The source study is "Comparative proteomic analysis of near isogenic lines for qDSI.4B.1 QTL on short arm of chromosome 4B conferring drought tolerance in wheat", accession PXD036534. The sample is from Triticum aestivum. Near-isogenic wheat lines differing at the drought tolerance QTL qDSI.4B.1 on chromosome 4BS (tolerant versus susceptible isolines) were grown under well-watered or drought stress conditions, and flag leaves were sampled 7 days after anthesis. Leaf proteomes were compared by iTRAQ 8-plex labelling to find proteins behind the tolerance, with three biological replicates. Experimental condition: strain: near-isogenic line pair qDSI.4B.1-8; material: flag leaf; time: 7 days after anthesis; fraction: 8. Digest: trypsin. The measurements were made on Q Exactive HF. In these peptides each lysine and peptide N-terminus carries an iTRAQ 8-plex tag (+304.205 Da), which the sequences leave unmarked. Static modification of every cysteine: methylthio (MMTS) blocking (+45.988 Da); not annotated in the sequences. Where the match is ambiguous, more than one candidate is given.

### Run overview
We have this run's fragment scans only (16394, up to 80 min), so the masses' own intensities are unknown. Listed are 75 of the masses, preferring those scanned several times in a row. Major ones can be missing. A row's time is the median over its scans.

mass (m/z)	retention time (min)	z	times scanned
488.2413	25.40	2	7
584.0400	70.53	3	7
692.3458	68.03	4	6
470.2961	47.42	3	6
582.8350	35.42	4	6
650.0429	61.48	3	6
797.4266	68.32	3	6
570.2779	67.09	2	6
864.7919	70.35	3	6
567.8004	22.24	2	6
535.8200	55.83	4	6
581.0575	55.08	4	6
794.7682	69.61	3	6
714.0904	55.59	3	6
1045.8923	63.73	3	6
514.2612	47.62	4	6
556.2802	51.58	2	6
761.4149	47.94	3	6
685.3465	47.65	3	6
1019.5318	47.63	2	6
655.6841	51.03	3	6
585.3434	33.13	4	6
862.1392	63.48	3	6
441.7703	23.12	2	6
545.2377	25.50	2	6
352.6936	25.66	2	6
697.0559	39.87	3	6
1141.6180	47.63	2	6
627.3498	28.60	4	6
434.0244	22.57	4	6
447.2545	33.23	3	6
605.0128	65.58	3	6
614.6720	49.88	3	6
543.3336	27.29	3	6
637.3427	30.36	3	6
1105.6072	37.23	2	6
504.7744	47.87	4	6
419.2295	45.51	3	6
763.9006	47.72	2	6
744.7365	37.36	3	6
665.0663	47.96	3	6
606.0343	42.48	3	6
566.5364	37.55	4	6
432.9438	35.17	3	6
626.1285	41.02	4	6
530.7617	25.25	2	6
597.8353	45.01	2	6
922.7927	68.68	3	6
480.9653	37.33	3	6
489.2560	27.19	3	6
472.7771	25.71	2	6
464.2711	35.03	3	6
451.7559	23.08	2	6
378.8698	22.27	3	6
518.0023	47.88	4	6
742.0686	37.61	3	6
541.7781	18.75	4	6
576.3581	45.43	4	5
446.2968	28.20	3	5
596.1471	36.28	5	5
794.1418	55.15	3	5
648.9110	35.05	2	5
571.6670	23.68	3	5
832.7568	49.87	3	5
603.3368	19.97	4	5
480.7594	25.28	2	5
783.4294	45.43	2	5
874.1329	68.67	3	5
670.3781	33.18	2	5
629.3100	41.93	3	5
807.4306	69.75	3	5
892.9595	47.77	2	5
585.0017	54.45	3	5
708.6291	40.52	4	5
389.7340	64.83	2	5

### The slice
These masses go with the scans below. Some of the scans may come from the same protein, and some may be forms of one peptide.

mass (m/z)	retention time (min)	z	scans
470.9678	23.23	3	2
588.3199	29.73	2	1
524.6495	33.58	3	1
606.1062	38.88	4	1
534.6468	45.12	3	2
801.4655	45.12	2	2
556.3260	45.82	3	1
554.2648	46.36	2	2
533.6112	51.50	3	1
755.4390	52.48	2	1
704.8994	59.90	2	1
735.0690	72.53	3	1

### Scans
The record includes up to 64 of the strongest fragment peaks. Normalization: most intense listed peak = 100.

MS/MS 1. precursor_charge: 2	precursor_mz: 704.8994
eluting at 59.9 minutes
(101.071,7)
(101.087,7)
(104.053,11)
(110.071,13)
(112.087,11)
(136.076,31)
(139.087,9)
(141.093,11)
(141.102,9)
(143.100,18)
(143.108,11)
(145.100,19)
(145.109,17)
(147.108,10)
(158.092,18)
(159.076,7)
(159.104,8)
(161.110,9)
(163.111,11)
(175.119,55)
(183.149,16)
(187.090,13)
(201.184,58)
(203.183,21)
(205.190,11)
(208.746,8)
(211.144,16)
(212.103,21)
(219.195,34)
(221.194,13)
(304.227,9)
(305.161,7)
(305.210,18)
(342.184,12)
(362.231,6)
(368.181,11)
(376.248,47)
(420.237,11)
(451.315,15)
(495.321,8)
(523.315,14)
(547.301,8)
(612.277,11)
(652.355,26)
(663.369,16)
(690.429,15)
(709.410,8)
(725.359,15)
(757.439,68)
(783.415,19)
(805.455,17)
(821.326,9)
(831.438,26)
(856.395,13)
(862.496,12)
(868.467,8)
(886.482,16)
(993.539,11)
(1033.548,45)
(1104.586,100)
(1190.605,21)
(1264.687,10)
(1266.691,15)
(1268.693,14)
Peptide matches:
- AFEPIMLAGR, 0.99
Protein: 40S ribosomal protein S16 (CFC21_070943, A0A9R1KZ33)
What each peak is: y7 = 757.439 | y1 = 175.119 | b1 = 376.248 | y9 = 1033.548 | b3 = 652.355 | y1-NH3 = 158.092 | tag ion = 305.210 | y8 = 886.482 | b2 = 523.315 | b5 = 862.496 | int PIM = 342.184 | imm R-NH3 = 112.087 | imm M = 104.053 | b6 = 993.539 | y5 = 547.301 | a2 = 495.321 | y8-H2O = 868.467

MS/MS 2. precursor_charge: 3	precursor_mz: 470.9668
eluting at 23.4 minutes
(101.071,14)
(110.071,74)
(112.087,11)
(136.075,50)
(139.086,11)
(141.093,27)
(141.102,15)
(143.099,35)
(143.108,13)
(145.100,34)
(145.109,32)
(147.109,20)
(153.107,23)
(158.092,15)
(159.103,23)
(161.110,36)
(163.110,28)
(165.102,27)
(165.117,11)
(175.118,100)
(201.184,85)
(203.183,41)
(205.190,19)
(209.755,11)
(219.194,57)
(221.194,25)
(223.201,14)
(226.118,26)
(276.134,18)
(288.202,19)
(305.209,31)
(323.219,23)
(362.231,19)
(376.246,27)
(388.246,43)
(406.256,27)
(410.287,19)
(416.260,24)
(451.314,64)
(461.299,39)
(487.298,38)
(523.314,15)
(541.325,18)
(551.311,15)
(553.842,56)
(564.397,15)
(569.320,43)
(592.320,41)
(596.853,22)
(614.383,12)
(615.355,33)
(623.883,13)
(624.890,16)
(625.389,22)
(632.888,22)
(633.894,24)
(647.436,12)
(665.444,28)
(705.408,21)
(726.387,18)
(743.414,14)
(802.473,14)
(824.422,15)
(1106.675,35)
Peptide matches:
- ASEIVKR, 0.45
- something else, 0.55
Protein: glutamate synthase (NADH) (LOC123061864, A0A3B6ELU1), if the peptide is right
What each peak is: y1 = 175.118 | b3 = 592.320 | tag ion = 305.209 | b1 = 376.246 | b4 = 705.408 | y4 2+ = 410.287 | y1-NH3 = 158.092 | imm R-NH3 = 112.087

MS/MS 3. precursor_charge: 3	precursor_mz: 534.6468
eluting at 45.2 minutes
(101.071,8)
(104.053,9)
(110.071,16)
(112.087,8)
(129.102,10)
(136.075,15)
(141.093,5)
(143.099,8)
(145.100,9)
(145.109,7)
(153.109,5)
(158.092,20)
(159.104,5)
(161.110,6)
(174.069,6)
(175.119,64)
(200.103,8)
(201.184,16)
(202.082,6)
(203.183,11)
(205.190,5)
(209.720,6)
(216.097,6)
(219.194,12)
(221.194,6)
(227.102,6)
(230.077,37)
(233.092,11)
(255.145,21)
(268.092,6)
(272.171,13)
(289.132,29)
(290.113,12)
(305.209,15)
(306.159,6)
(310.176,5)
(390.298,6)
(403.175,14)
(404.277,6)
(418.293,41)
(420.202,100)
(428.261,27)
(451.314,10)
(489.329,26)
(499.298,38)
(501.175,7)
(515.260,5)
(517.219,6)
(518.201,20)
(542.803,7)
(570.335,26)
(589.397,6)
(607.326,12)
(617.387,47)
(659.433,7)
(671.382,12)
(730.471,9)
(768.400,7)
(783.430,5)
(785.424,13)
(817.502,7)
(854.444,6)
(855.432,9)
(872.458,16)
Peptide matches:
- IAQLSNTAAGVPR, 0.99
Protein: Fibronectin type III-like domain-containing protein (CFC21_024504, A0A9R1EGH9)
What each peak is: y1 = 175.119 | b3 = 617.387 | b1 = 418.293 | y5 = 499.298 | y4 = 428.261 | b2 = 489.329 | y6 = 570.335 | y2-NH3 = 255.145 | y1-NH3 = 158.092 | y9 = 872.458 | y2 = 272.171 | y8 = 785.424 | y7 = 671.382 | b4 = 730.471 | y9-NH3 = 855.432 | int AQ = 200.103 | imm Q = 101.071 | imm R-NH3 = 112.087 | y8-NH3 = 768.400 | b5 = 817.502 | a3 = 589.397 | a1 = 390.298 | int SN = 202.082 | int NT = 216.097 | y9-H2O = 854.444

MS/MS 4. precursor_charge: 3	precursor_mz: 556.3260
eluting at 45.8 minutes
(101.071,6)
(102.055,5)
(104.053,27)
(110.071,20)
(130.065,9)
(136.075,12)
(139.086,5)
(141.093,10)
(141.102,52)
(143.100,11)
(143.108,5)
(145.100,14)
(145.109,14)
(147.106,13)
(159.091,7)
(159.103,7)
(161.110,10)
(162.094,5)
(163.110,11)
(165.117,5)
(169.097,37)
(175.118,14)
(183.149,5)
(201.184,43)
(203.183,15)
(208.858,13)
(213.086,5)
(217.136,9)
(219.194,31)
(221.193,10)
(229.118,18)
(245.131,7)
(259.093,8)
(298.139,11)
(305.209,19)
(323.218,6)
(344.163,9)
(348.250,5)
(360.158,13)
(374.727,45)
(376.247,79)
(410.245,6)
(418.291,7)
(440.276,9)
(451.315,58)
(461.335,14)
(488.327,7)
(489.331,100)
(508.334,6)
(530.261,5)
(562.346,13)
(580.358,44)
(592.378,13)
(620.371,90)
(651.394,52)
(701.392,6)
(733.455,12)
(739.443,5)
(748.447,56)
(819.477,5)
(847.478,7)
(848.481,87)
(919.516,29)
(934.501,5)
Peptide matches:
- ALMLDAPAEK, 0.99
Protein: S5 DRBM domain-containing protein (CFC21_080285, A0A9R1I2T6)
What each peak is: b2 = 489.331 | b3 = 620.371 | b5 = 848.481 | b1 = 376.247 | y1 = 451.315 | y4 = 748.447 | y3 = 651.394 | int AP-CO = 141.102 | y4 2+ = 374.727 | y2 = 580.358 | int AP = 169.097 | b6 = 919.516 | imm M = 104.053 | tag ion = 305.209 | int LD = 229.118 | a2 = 461.335 | y2-H2O = 562.346 | a3 = 592.378 | int MLD = 360.158 | b4 = 733.455 | int PAE = 298.139 | int LM-CO = 217.136 | int LM = 245.131 | y5 2+ = 410.245 | imm E = 102.055 | a1 = 348.250 | y5 = 819.477 | y6 = 934.501

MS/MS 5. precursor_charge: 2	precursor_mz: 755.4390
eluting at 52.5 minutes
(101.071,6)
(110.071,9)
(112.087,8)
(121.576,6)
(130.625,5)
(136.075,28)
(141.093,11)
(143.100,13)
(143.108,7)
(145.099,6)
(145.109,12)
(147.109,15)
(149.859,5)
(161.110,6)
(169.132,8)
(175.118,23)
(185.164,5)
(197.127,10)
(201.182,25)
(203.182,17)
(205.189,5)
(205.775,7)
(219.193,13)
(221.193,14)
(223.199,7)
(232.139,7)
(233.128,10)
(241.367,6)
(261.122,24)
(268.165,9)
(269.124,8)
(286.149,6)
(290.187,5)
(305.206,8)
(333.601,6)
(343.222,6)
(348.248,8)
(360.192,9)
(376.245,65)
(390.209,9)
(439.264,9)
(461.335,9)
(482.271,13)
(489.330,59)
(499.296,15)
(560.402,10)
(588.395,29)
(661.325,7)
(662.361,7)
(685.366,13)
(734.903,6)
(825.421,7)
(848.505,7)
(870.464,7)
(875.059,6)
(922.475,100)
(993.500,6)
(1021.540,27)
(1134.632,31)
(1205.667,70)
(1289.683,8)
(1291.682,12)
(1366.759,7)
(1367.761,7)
Peptide matches:
- ALVPYYPVAGR, 0.99
Protein: Uncharacterized protein (CFC21_047478, A0A9R1FZ29)
What each peak is: y8 = 922.475 | b1 = 376.245 | b2 = 489.330 | y10 = 1134.632 | b3 = 588.395 | imm Y = 136.075 | y9 = 1021.540 | int PY = 261.122 | y1 = 175.118 | y5 = 499.296 | y5-NH3 = 482.271 | a3 = 560.402 | int VP = 197.127 | int PY-CO = 233.128 | int PVA = 268.165 | int VPY = 360.192 | a2 = 461.335 | a1 = 348.248 | imm R-NH3 = 112.087 | int VP-CO = 169.132 | y7 = 825.421 | b5 = 848.505 | y2 = 232.139 | y6 = 662.361 | y3-NH3 = 286.149

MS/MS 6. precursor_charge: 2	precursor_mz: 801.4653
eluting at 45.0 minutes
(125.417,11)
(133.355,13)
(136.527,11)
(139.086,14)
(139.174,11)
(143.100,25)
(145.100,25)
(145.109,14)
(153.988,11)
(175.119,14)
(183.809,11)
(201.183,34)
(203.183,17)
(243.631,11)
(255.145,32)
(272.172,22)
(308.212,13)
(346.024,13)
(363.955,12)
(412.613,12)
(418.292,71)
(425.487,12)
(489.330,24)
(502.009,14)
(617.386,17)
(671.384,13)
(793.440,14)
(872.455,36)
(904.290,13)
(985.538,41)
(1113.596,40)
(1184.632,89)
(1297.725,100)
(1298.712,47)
Same neutral mass as scan 3, in a different charge state and at about the same time. The peaks in common include scan 3's b1, b2, b3, y1, y2, y7 and y9.
Peptide matches:
- IAQLSNTAAGVPR, 0.99
Protein: Fibronectin type III-like domain-containing protein (CFC21_024504, A0A9R1EGH9)
What each peak is: y12 = 1184.632 | b1 = 418.292 | y10 = 985.538 | y11 = 1113.596 | y9 = 872.455 | y2-NH3 = 255.145 | b2 = 489.330 | y2 = 272.172 | b3 = 617.386 | y1 = 175.119 | y7 = 671.384

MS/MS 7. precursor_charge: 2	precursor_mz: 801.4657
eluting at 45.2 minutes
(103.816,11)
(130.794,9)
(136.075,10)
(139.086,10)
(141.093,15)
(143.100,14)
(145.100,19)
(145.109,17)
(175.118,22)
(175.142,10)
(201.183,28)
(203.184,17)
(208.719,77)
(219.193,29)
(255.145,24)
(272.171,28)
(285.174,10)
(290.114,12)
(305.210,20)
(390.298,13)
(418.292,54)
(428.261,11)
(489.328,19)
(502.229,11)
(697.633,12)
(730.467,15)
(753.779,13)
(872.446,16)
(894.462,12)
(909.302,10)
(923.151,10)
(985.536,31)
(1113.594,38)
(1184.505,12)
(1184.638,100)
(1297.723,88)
Same precursor as scan 6 and at about the same time. Shared peaks include scan 6's b1, b2, y1, y2, y9, y10, y11 and y12.
Peptide matches:
- IAQLSNTAAGVPR, 0.99
Protein: Fibronectin type III-like domain-containing protein (CFC21_024504, A0A9R1EGH9)
What each peak is: y12 = 1184.638 | b1 = 418.292 | y11 = 1113.594 | y10 = 985.536 | y2 = 272.171 | y2-NH3 = 255.145 | y1 = 175.118 | tag ion = 305.210 | b2 = 489.328 | y9 = 872.446 | b4 = 730.467 | a1 = 390.298 | y4 = 428.261

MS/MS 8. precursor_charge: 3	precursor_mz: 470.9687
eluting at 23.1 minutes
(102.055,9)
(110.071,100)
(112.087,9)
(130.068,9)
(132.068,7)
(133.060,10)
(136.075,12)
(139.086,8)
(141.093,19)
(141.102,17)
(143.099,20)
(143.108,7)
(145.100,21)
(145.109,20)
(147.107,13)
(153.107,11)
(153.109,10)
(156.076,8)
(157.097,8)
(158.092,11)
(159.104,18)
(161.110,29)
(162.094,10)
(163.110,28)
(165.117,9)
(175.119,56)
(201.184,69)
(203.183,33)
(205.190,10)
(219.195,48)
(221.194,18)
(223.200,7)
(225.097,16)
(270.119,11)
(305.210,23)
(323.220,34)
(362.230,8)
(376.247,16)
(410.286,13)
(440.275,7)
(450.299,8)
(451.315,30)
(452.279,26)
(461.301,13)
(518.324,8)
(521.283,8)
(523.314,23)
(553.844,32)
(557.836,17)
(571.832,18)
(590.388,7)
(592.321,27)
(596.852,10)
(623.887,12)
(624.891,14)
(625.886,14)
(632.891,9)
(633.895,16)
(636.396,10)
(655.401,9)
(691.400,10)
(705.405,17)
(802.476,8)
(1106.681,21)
Peptide matches:
- ASEIVKR, 0.45
- something else, 0.55
Protein: glutamate synthase (NADH) (LOC123061864, A0A3B6ELU1), if the peptide is right
What each peak is: y1 = 175.119 | b3 = 592.321 | tag ion = 305.210 | b4 = 705.405 | b1 = 376.247 | y4 2+ = 410.286 | y1-NH3 = 158.092 | imm E = 102.055 | imm R-NH3 = 112.087 | y6 2+ = 518.324 | y2-NH3 = 590.388

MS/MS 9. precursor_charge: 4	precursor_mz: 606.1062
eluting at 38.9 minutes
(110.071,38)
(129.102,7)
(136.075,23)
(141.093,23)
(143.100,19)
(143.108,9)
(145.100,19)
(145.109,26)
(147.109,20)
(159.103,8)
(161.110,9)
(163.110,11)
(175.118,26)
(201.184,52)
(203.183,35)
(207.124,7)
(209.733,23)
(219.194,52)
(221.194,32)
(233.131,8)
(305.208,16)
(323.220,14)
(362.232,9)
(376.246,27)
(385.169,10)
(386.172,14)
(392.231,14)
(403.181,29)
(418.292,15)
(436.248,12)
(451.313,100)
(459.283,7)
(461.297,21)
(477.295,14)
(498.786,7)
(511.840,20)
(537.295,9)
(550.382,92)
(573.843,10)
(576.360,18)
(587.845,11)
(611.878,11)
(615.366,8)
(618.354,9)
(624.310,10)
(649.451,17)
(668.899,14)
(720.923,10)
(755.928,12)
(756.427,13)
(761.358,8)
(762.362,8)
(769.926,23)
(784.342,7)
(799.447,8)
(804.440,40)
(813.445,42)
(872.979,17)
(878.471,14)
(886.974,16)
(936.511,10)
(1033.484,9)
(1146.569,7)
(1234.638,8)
Peptide matches:
- ATIKEANSDSFVVK, 0.99
Protein: 2-C-methyl-D-erythritol 4-phosphate cytidylyltransferase, chloroplastic (CFC21_049185, A0A9R1K350)
What each peak is: y1 = 451.313 | y2 = 550.382 | b10 2+ = 813.445 | b10-H2O 2+ = 804.440 | b1 = 376.246 | b9 2+ = 769.926 | b4 2+ = 511.840 | b5 2+ = 576.360 | y3 = 649.451 | b11 2+ = 886.974 | tag ion = 305.208 | b11-NH3 2+ = 878.471 | b7 2+ = 668.899 | b2 = 477.295 | b6 2+ = 611.878 | b12 2+ = 936.511 | b2-H2O = 459.283

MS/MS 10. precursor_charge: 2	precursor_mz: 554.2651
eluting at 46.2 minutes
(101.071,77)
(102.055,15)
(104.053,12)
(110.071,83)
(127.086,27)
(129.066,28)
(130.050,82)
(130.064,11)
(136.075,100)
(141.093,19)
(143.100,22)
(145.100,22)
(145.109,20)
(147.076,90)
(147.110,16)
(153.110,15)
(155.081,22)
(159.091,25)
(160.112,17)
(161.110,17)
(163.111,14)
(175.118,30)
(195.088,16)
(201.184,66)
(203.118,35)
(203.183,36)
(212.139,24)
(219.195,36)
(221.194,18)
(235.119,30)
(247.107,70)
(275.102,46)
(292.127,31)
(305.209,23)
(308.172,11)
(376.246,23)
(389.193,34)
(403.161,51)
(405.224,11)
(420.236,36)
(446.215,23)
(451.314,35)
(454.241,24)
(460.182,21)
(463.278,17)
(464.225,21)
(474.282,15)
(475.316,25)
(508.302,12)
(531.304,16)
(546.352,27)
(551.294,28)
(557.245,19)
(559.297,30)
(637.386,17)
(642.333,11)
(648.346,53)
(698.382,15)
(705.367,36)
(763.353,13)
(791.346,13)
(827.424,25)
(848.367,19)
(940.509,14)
Peptide matches: unidentified

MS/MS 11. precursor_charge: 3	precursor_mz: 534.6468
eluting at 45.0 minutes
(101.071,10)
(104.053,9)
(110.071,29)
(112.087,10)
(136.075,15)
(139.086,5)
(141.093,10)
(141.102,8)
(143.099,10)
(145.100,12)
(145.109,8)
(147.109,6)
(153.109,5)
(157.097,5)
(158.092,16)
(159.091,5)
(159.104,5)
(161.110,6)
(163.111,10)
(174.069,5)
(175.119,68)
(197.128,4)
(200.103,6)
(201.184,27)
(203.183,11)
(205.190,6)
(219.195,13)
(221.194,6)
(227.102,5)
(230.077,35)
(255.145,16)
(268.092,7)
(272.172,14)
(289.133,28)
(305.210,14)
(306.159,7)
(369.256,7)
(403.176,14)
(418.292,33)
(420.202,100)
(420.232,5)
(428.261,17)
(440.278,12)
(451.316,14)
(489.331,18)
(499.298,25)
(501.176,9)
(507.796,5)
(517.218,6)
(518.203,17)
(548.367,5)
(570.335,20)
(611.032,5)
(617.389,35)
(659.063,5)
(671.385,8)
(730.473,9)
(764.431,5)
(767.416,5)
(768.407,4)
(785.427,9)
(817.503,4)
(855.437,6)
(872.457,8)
The same precursor as scan 3 and at about the same time. Recurring here: scan 3's y1, y2, y4, y5, y6, y7, y8 and y9.
Peptide matches:
- IAQLSNTAAGVPR, 0.99
Protein: Fibronectin type III-like domain-containing protein (CFC21_024504, A0A9R1EGH9)
What each peak is: y1 = 175.119 | b3 = 617.389 | b1 = 418.292 | y5 = 499.298 | y6 = 570.335 | b2 = 489.331 | y4 = 428.261 | y1-NH3 = 158.092 | y2-NH3 = 255.145 | tag ion = 305.210 | y2 = 272.172 | imm R-NH3 = 112.087 | imm Q = 101.071 | b4 = 730.473 | y8 = 785.427 | y9 = 872.457 | y7 = 671.385 | int AAG = 200.103 | y9-NH3 = 855.437 | y8-H2O = 767.416 | y8-NH3 = 768.407 | b5 = 817.503

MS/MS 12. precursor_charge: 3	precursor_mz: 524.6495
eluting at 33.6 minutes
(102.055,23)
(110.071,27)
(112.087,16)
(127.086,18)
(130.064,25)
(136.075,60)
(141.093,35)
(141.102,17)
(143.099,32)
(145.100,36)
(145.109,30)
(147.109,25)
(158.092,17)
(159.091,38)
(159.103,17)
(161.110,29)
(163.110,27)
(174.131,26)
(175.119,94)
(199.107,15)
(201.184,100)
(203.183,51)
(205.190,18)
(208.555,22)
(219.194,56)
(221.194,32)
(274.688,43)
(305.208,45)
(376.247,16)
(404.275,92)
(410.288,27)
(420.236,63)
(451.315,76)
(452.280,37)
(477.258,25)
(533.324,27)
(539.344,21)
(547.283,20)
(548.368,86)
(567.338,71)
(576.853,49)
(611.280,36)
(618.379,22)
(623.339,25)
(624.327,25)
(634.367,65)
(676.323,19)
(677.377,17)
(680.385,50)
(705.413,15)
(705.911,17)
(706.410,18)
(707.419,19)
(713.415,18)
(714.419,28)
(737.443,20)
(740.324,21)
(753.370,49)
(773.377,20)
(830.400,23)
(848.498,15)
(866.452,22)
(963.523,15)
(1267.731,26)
Peptide matches:
- DGFELVKR, 0.99
Protein: 2-C-methyl-D-erythritol 4-phosphate cytidylyltransferase, chloroplastic (CFC21_049185, A0A9R1K350)
What each peak is: y1 = 175.119 | b1 = 420.236 | y7 2+ = 576.853 | b4 = 753.370 | y4 2+ = 410.288 | b2 = 477.258 | b3 = 624.327 | imm E = 102.055 | b5 = 866.452 | y1-NH3 = 158.092 | imm R-NH3 = 112.087

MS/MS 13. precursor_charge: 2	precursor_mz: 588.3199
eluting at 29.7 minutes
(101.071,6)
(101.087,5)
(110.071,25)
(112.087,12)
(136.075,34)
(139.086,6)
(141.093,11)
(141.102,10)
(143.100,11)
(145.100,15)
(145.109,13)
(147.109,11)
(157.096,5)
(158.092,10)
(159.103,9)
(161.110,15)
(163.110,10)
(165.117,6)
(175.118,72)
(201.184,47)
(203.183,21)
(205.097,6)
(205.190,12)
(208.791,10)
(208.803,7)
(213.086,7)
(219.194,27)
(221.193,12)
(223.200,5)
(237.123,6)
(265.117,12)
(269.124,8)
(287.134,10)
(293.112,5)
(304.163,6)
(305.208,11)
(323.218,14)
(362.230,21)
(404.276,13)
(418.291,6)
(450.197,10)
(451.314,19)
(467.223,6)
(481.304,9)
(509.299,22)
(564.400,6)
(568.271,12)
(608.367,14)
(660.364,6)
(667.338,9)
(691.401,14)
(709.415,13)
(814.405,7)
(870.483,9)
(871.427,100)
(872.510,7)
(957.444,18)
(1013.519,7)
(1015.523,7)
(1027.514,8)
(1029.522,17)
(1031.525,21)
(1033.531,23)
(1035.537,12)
Peptide matches:
- GFVTYER, 0.99
Protein: glutamate synthase (NADH) (LOC123061864, A0A3B6ELU1)
What each peak is: y1 = 175.118 | imm Y = 136.075 | b2 = 509.299 | b1 = 362.230 | b4-H2O = 691.401 | b3 = 608.367 | b4 = 709.415 | y4 = 568.271 | imm R-NH3 = 112.087 | tag ion = 305.208 | y2-NH3 = 287.134 | y1-NH3 = 158.092 | y3-NH3 = 450.197 | a2 = 481.304 | y5 = 667.338 | y6 = 814.405 | y2 = 304.163 | y3 = 467.223

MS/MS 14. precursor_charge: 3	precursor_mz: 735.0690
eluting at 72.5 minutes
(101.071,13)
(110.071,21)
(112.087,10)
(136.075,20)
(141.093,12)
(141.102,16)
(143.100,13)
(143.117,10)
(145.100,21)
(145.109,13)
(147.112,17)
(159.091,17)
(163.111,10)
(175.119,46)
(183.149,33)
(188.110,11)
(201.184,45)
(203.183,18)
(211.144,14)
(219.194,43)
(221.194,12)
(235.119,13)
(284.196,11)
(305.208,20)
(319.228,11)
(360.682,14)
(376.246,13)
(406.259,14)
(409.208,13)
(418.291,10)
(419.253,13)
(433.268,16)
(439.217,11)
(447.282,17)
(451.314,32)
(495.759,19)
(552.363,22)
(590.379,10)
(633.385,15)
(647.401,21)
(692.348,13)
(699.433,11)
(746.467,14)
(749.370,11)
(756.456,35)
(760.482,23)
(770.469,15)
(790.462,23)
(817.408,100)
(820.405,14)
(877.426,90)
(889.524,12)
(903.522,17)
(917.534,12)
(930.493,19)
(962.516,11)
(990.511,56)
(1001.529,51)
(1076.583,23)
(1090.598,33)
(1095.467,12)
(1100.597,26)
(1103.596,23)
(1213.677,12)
Peptide matches:
- NTGDGAGILVALPHNFFR, 0.99
Protein: glutamate synthase (NADH) (LOC123061864, A0A3B6ELU1)
What each peak is: y6 = 817.408 | b7 = 877.426 | b8 = 990.511 | y8 = 1001.529 | y1 = 175.119 | y9 = 1100.597 | b9 = 1103.596 | imm H = 110.071 | y7 = 930.493 | b6 = 820.405 | y5 2+ = 360.682 | b4 = 692.348 | y6 2+ = 409.208 | b1 = 419.253 | y10 = 1213.677 | b5 = 749.370 | a8 = 962.516 | int GIL = 284.196 | imm R-NH3 = 112.087

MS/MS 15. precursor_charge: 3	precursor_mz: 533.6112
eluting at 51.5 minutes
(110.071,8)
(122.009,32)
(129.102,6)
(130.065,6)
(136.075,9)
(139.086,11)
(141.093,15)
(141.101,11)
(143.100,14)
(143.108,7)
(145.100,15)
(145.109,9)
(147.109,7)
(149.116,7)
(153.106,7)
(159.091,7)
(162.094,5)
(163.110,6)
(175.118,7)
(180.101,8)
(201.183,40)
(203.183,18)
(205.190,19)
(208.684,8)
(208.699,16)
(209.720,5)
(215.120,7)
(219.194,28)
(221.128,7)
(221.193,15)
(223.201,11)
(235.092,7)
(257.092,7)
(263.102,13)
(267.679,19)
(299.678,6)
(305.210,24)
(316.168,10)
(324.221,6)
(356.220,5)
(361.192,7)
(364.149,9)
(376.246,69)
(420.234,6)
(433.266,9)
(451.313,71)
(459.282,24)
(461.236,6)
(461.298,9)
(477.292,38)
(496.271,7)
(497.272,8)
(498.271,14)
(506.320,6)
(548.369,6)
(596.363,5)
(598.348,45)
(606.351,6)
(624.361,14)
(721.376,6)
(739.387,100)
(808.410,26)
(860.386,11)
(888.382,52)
Peptide matches:
- ATFDCLM(ox)K, 0.99
Protein: S5 DRBM domain-containing protein (CFC21_080285, A0A9R1I2T6)
What each peak is: b4 = 739.387 | y1 = 451.313 | b1 = 376.246 | b5 = 888.382 | y2 = 598.348 | b2 = 477.292 | tag ion = 305.210 | b2-H2O = 459.282 | y2-CH4SO 2+ = 267.679 | b3 = 624.361 | int FD = 263.102 | a5 = 860.386 | int TFD = 364.149 | b4-H2O = 721.376 | y3-CH4SO 2+ = 324.221 | b3-H2O = 606.351 | y2 2+ = 299.678 | a3 = 596.363 | y3 2+ = 356.220

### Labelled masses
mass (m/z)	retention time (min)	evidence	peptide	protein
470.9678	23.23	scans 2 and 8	ASEIVKR (only a guess)	glutamate synthase (NADH) (A0A3B6ELU1), if the peptide is right
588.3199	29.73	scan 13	GFVTYER	glutamate synthase (NADH) (A0A3B6ELU1)
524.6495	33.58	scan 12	DGFELVKR	2-C-methyl-D-erythritol 4-phosphate cytidylyltransferase, chloroplastic (A0A9R1K350)
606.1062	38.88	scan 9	ATIKEANSDSFVVK	2-C-methyl-D-erythritol 4-phosphate cytidylyltransferase, chloroplastic (A0A9R1K350)
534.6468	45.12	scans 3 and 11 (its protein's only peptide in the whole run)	IAQLSNTAAGVPR	Fibronectin type III-like domain-containing protein (A0A9R1EGH9) (rests on one peptide)
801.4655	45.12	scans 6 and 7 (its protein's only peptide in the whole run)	IAQLSNTAAGVPR	Fibronectin type III-like domain-containing protein (A0A9R1EGH9) (rests on one peptide)
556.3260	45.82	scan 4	ALMLDAPAEK	S5 DRBM domain-containing protein (A0A9R1I2T6)
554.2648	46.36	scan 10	no label	-
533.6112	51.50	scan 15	ATFDCLM(ox)K	S5 DRBM domain-containing protein (A0A9R1I2T6)
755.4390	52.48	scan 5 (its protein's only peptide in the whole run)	ALVPYYPVAGR	Uncharacterized protein (A0A9R1FZ29) (rests on one peptide)
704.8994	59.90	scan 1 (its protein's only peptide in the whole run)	AFEPIMLAGR	40S ribosomal protein S16 (A0A9R1KZ33) (rests on one peptide)
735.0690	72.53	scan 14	NTGDGAGILVALPHNFFR	glutamate synthase (NADH) (A0A3B6ELU1)

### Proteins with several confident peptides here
- Scans 4 and 15: 2 peptides of S5 DRBM domain-containing protein (CFC21_080285, A0A9R1I2T6). These scans cover residues 227-234 and 267-276 of its 279 residues.
- Scans 9 and 12: 2 peptides of 2-C-methyl-D-erythritol 4-phosphate cytidylyltransferase, chloroplastic (CFC21_049185, A0A9R1K350). These scans cover residues 213-226 and 249-256 of its 303 residues.
- Scans 13 and 14: 2 peptides of glutamate synthase (NADH) (LOC123061864, A0A3B6ELU1). These scans cover residues 135-152 and 1661-1667 of its 2152 residues. Scans 2 and 8 may belong here too.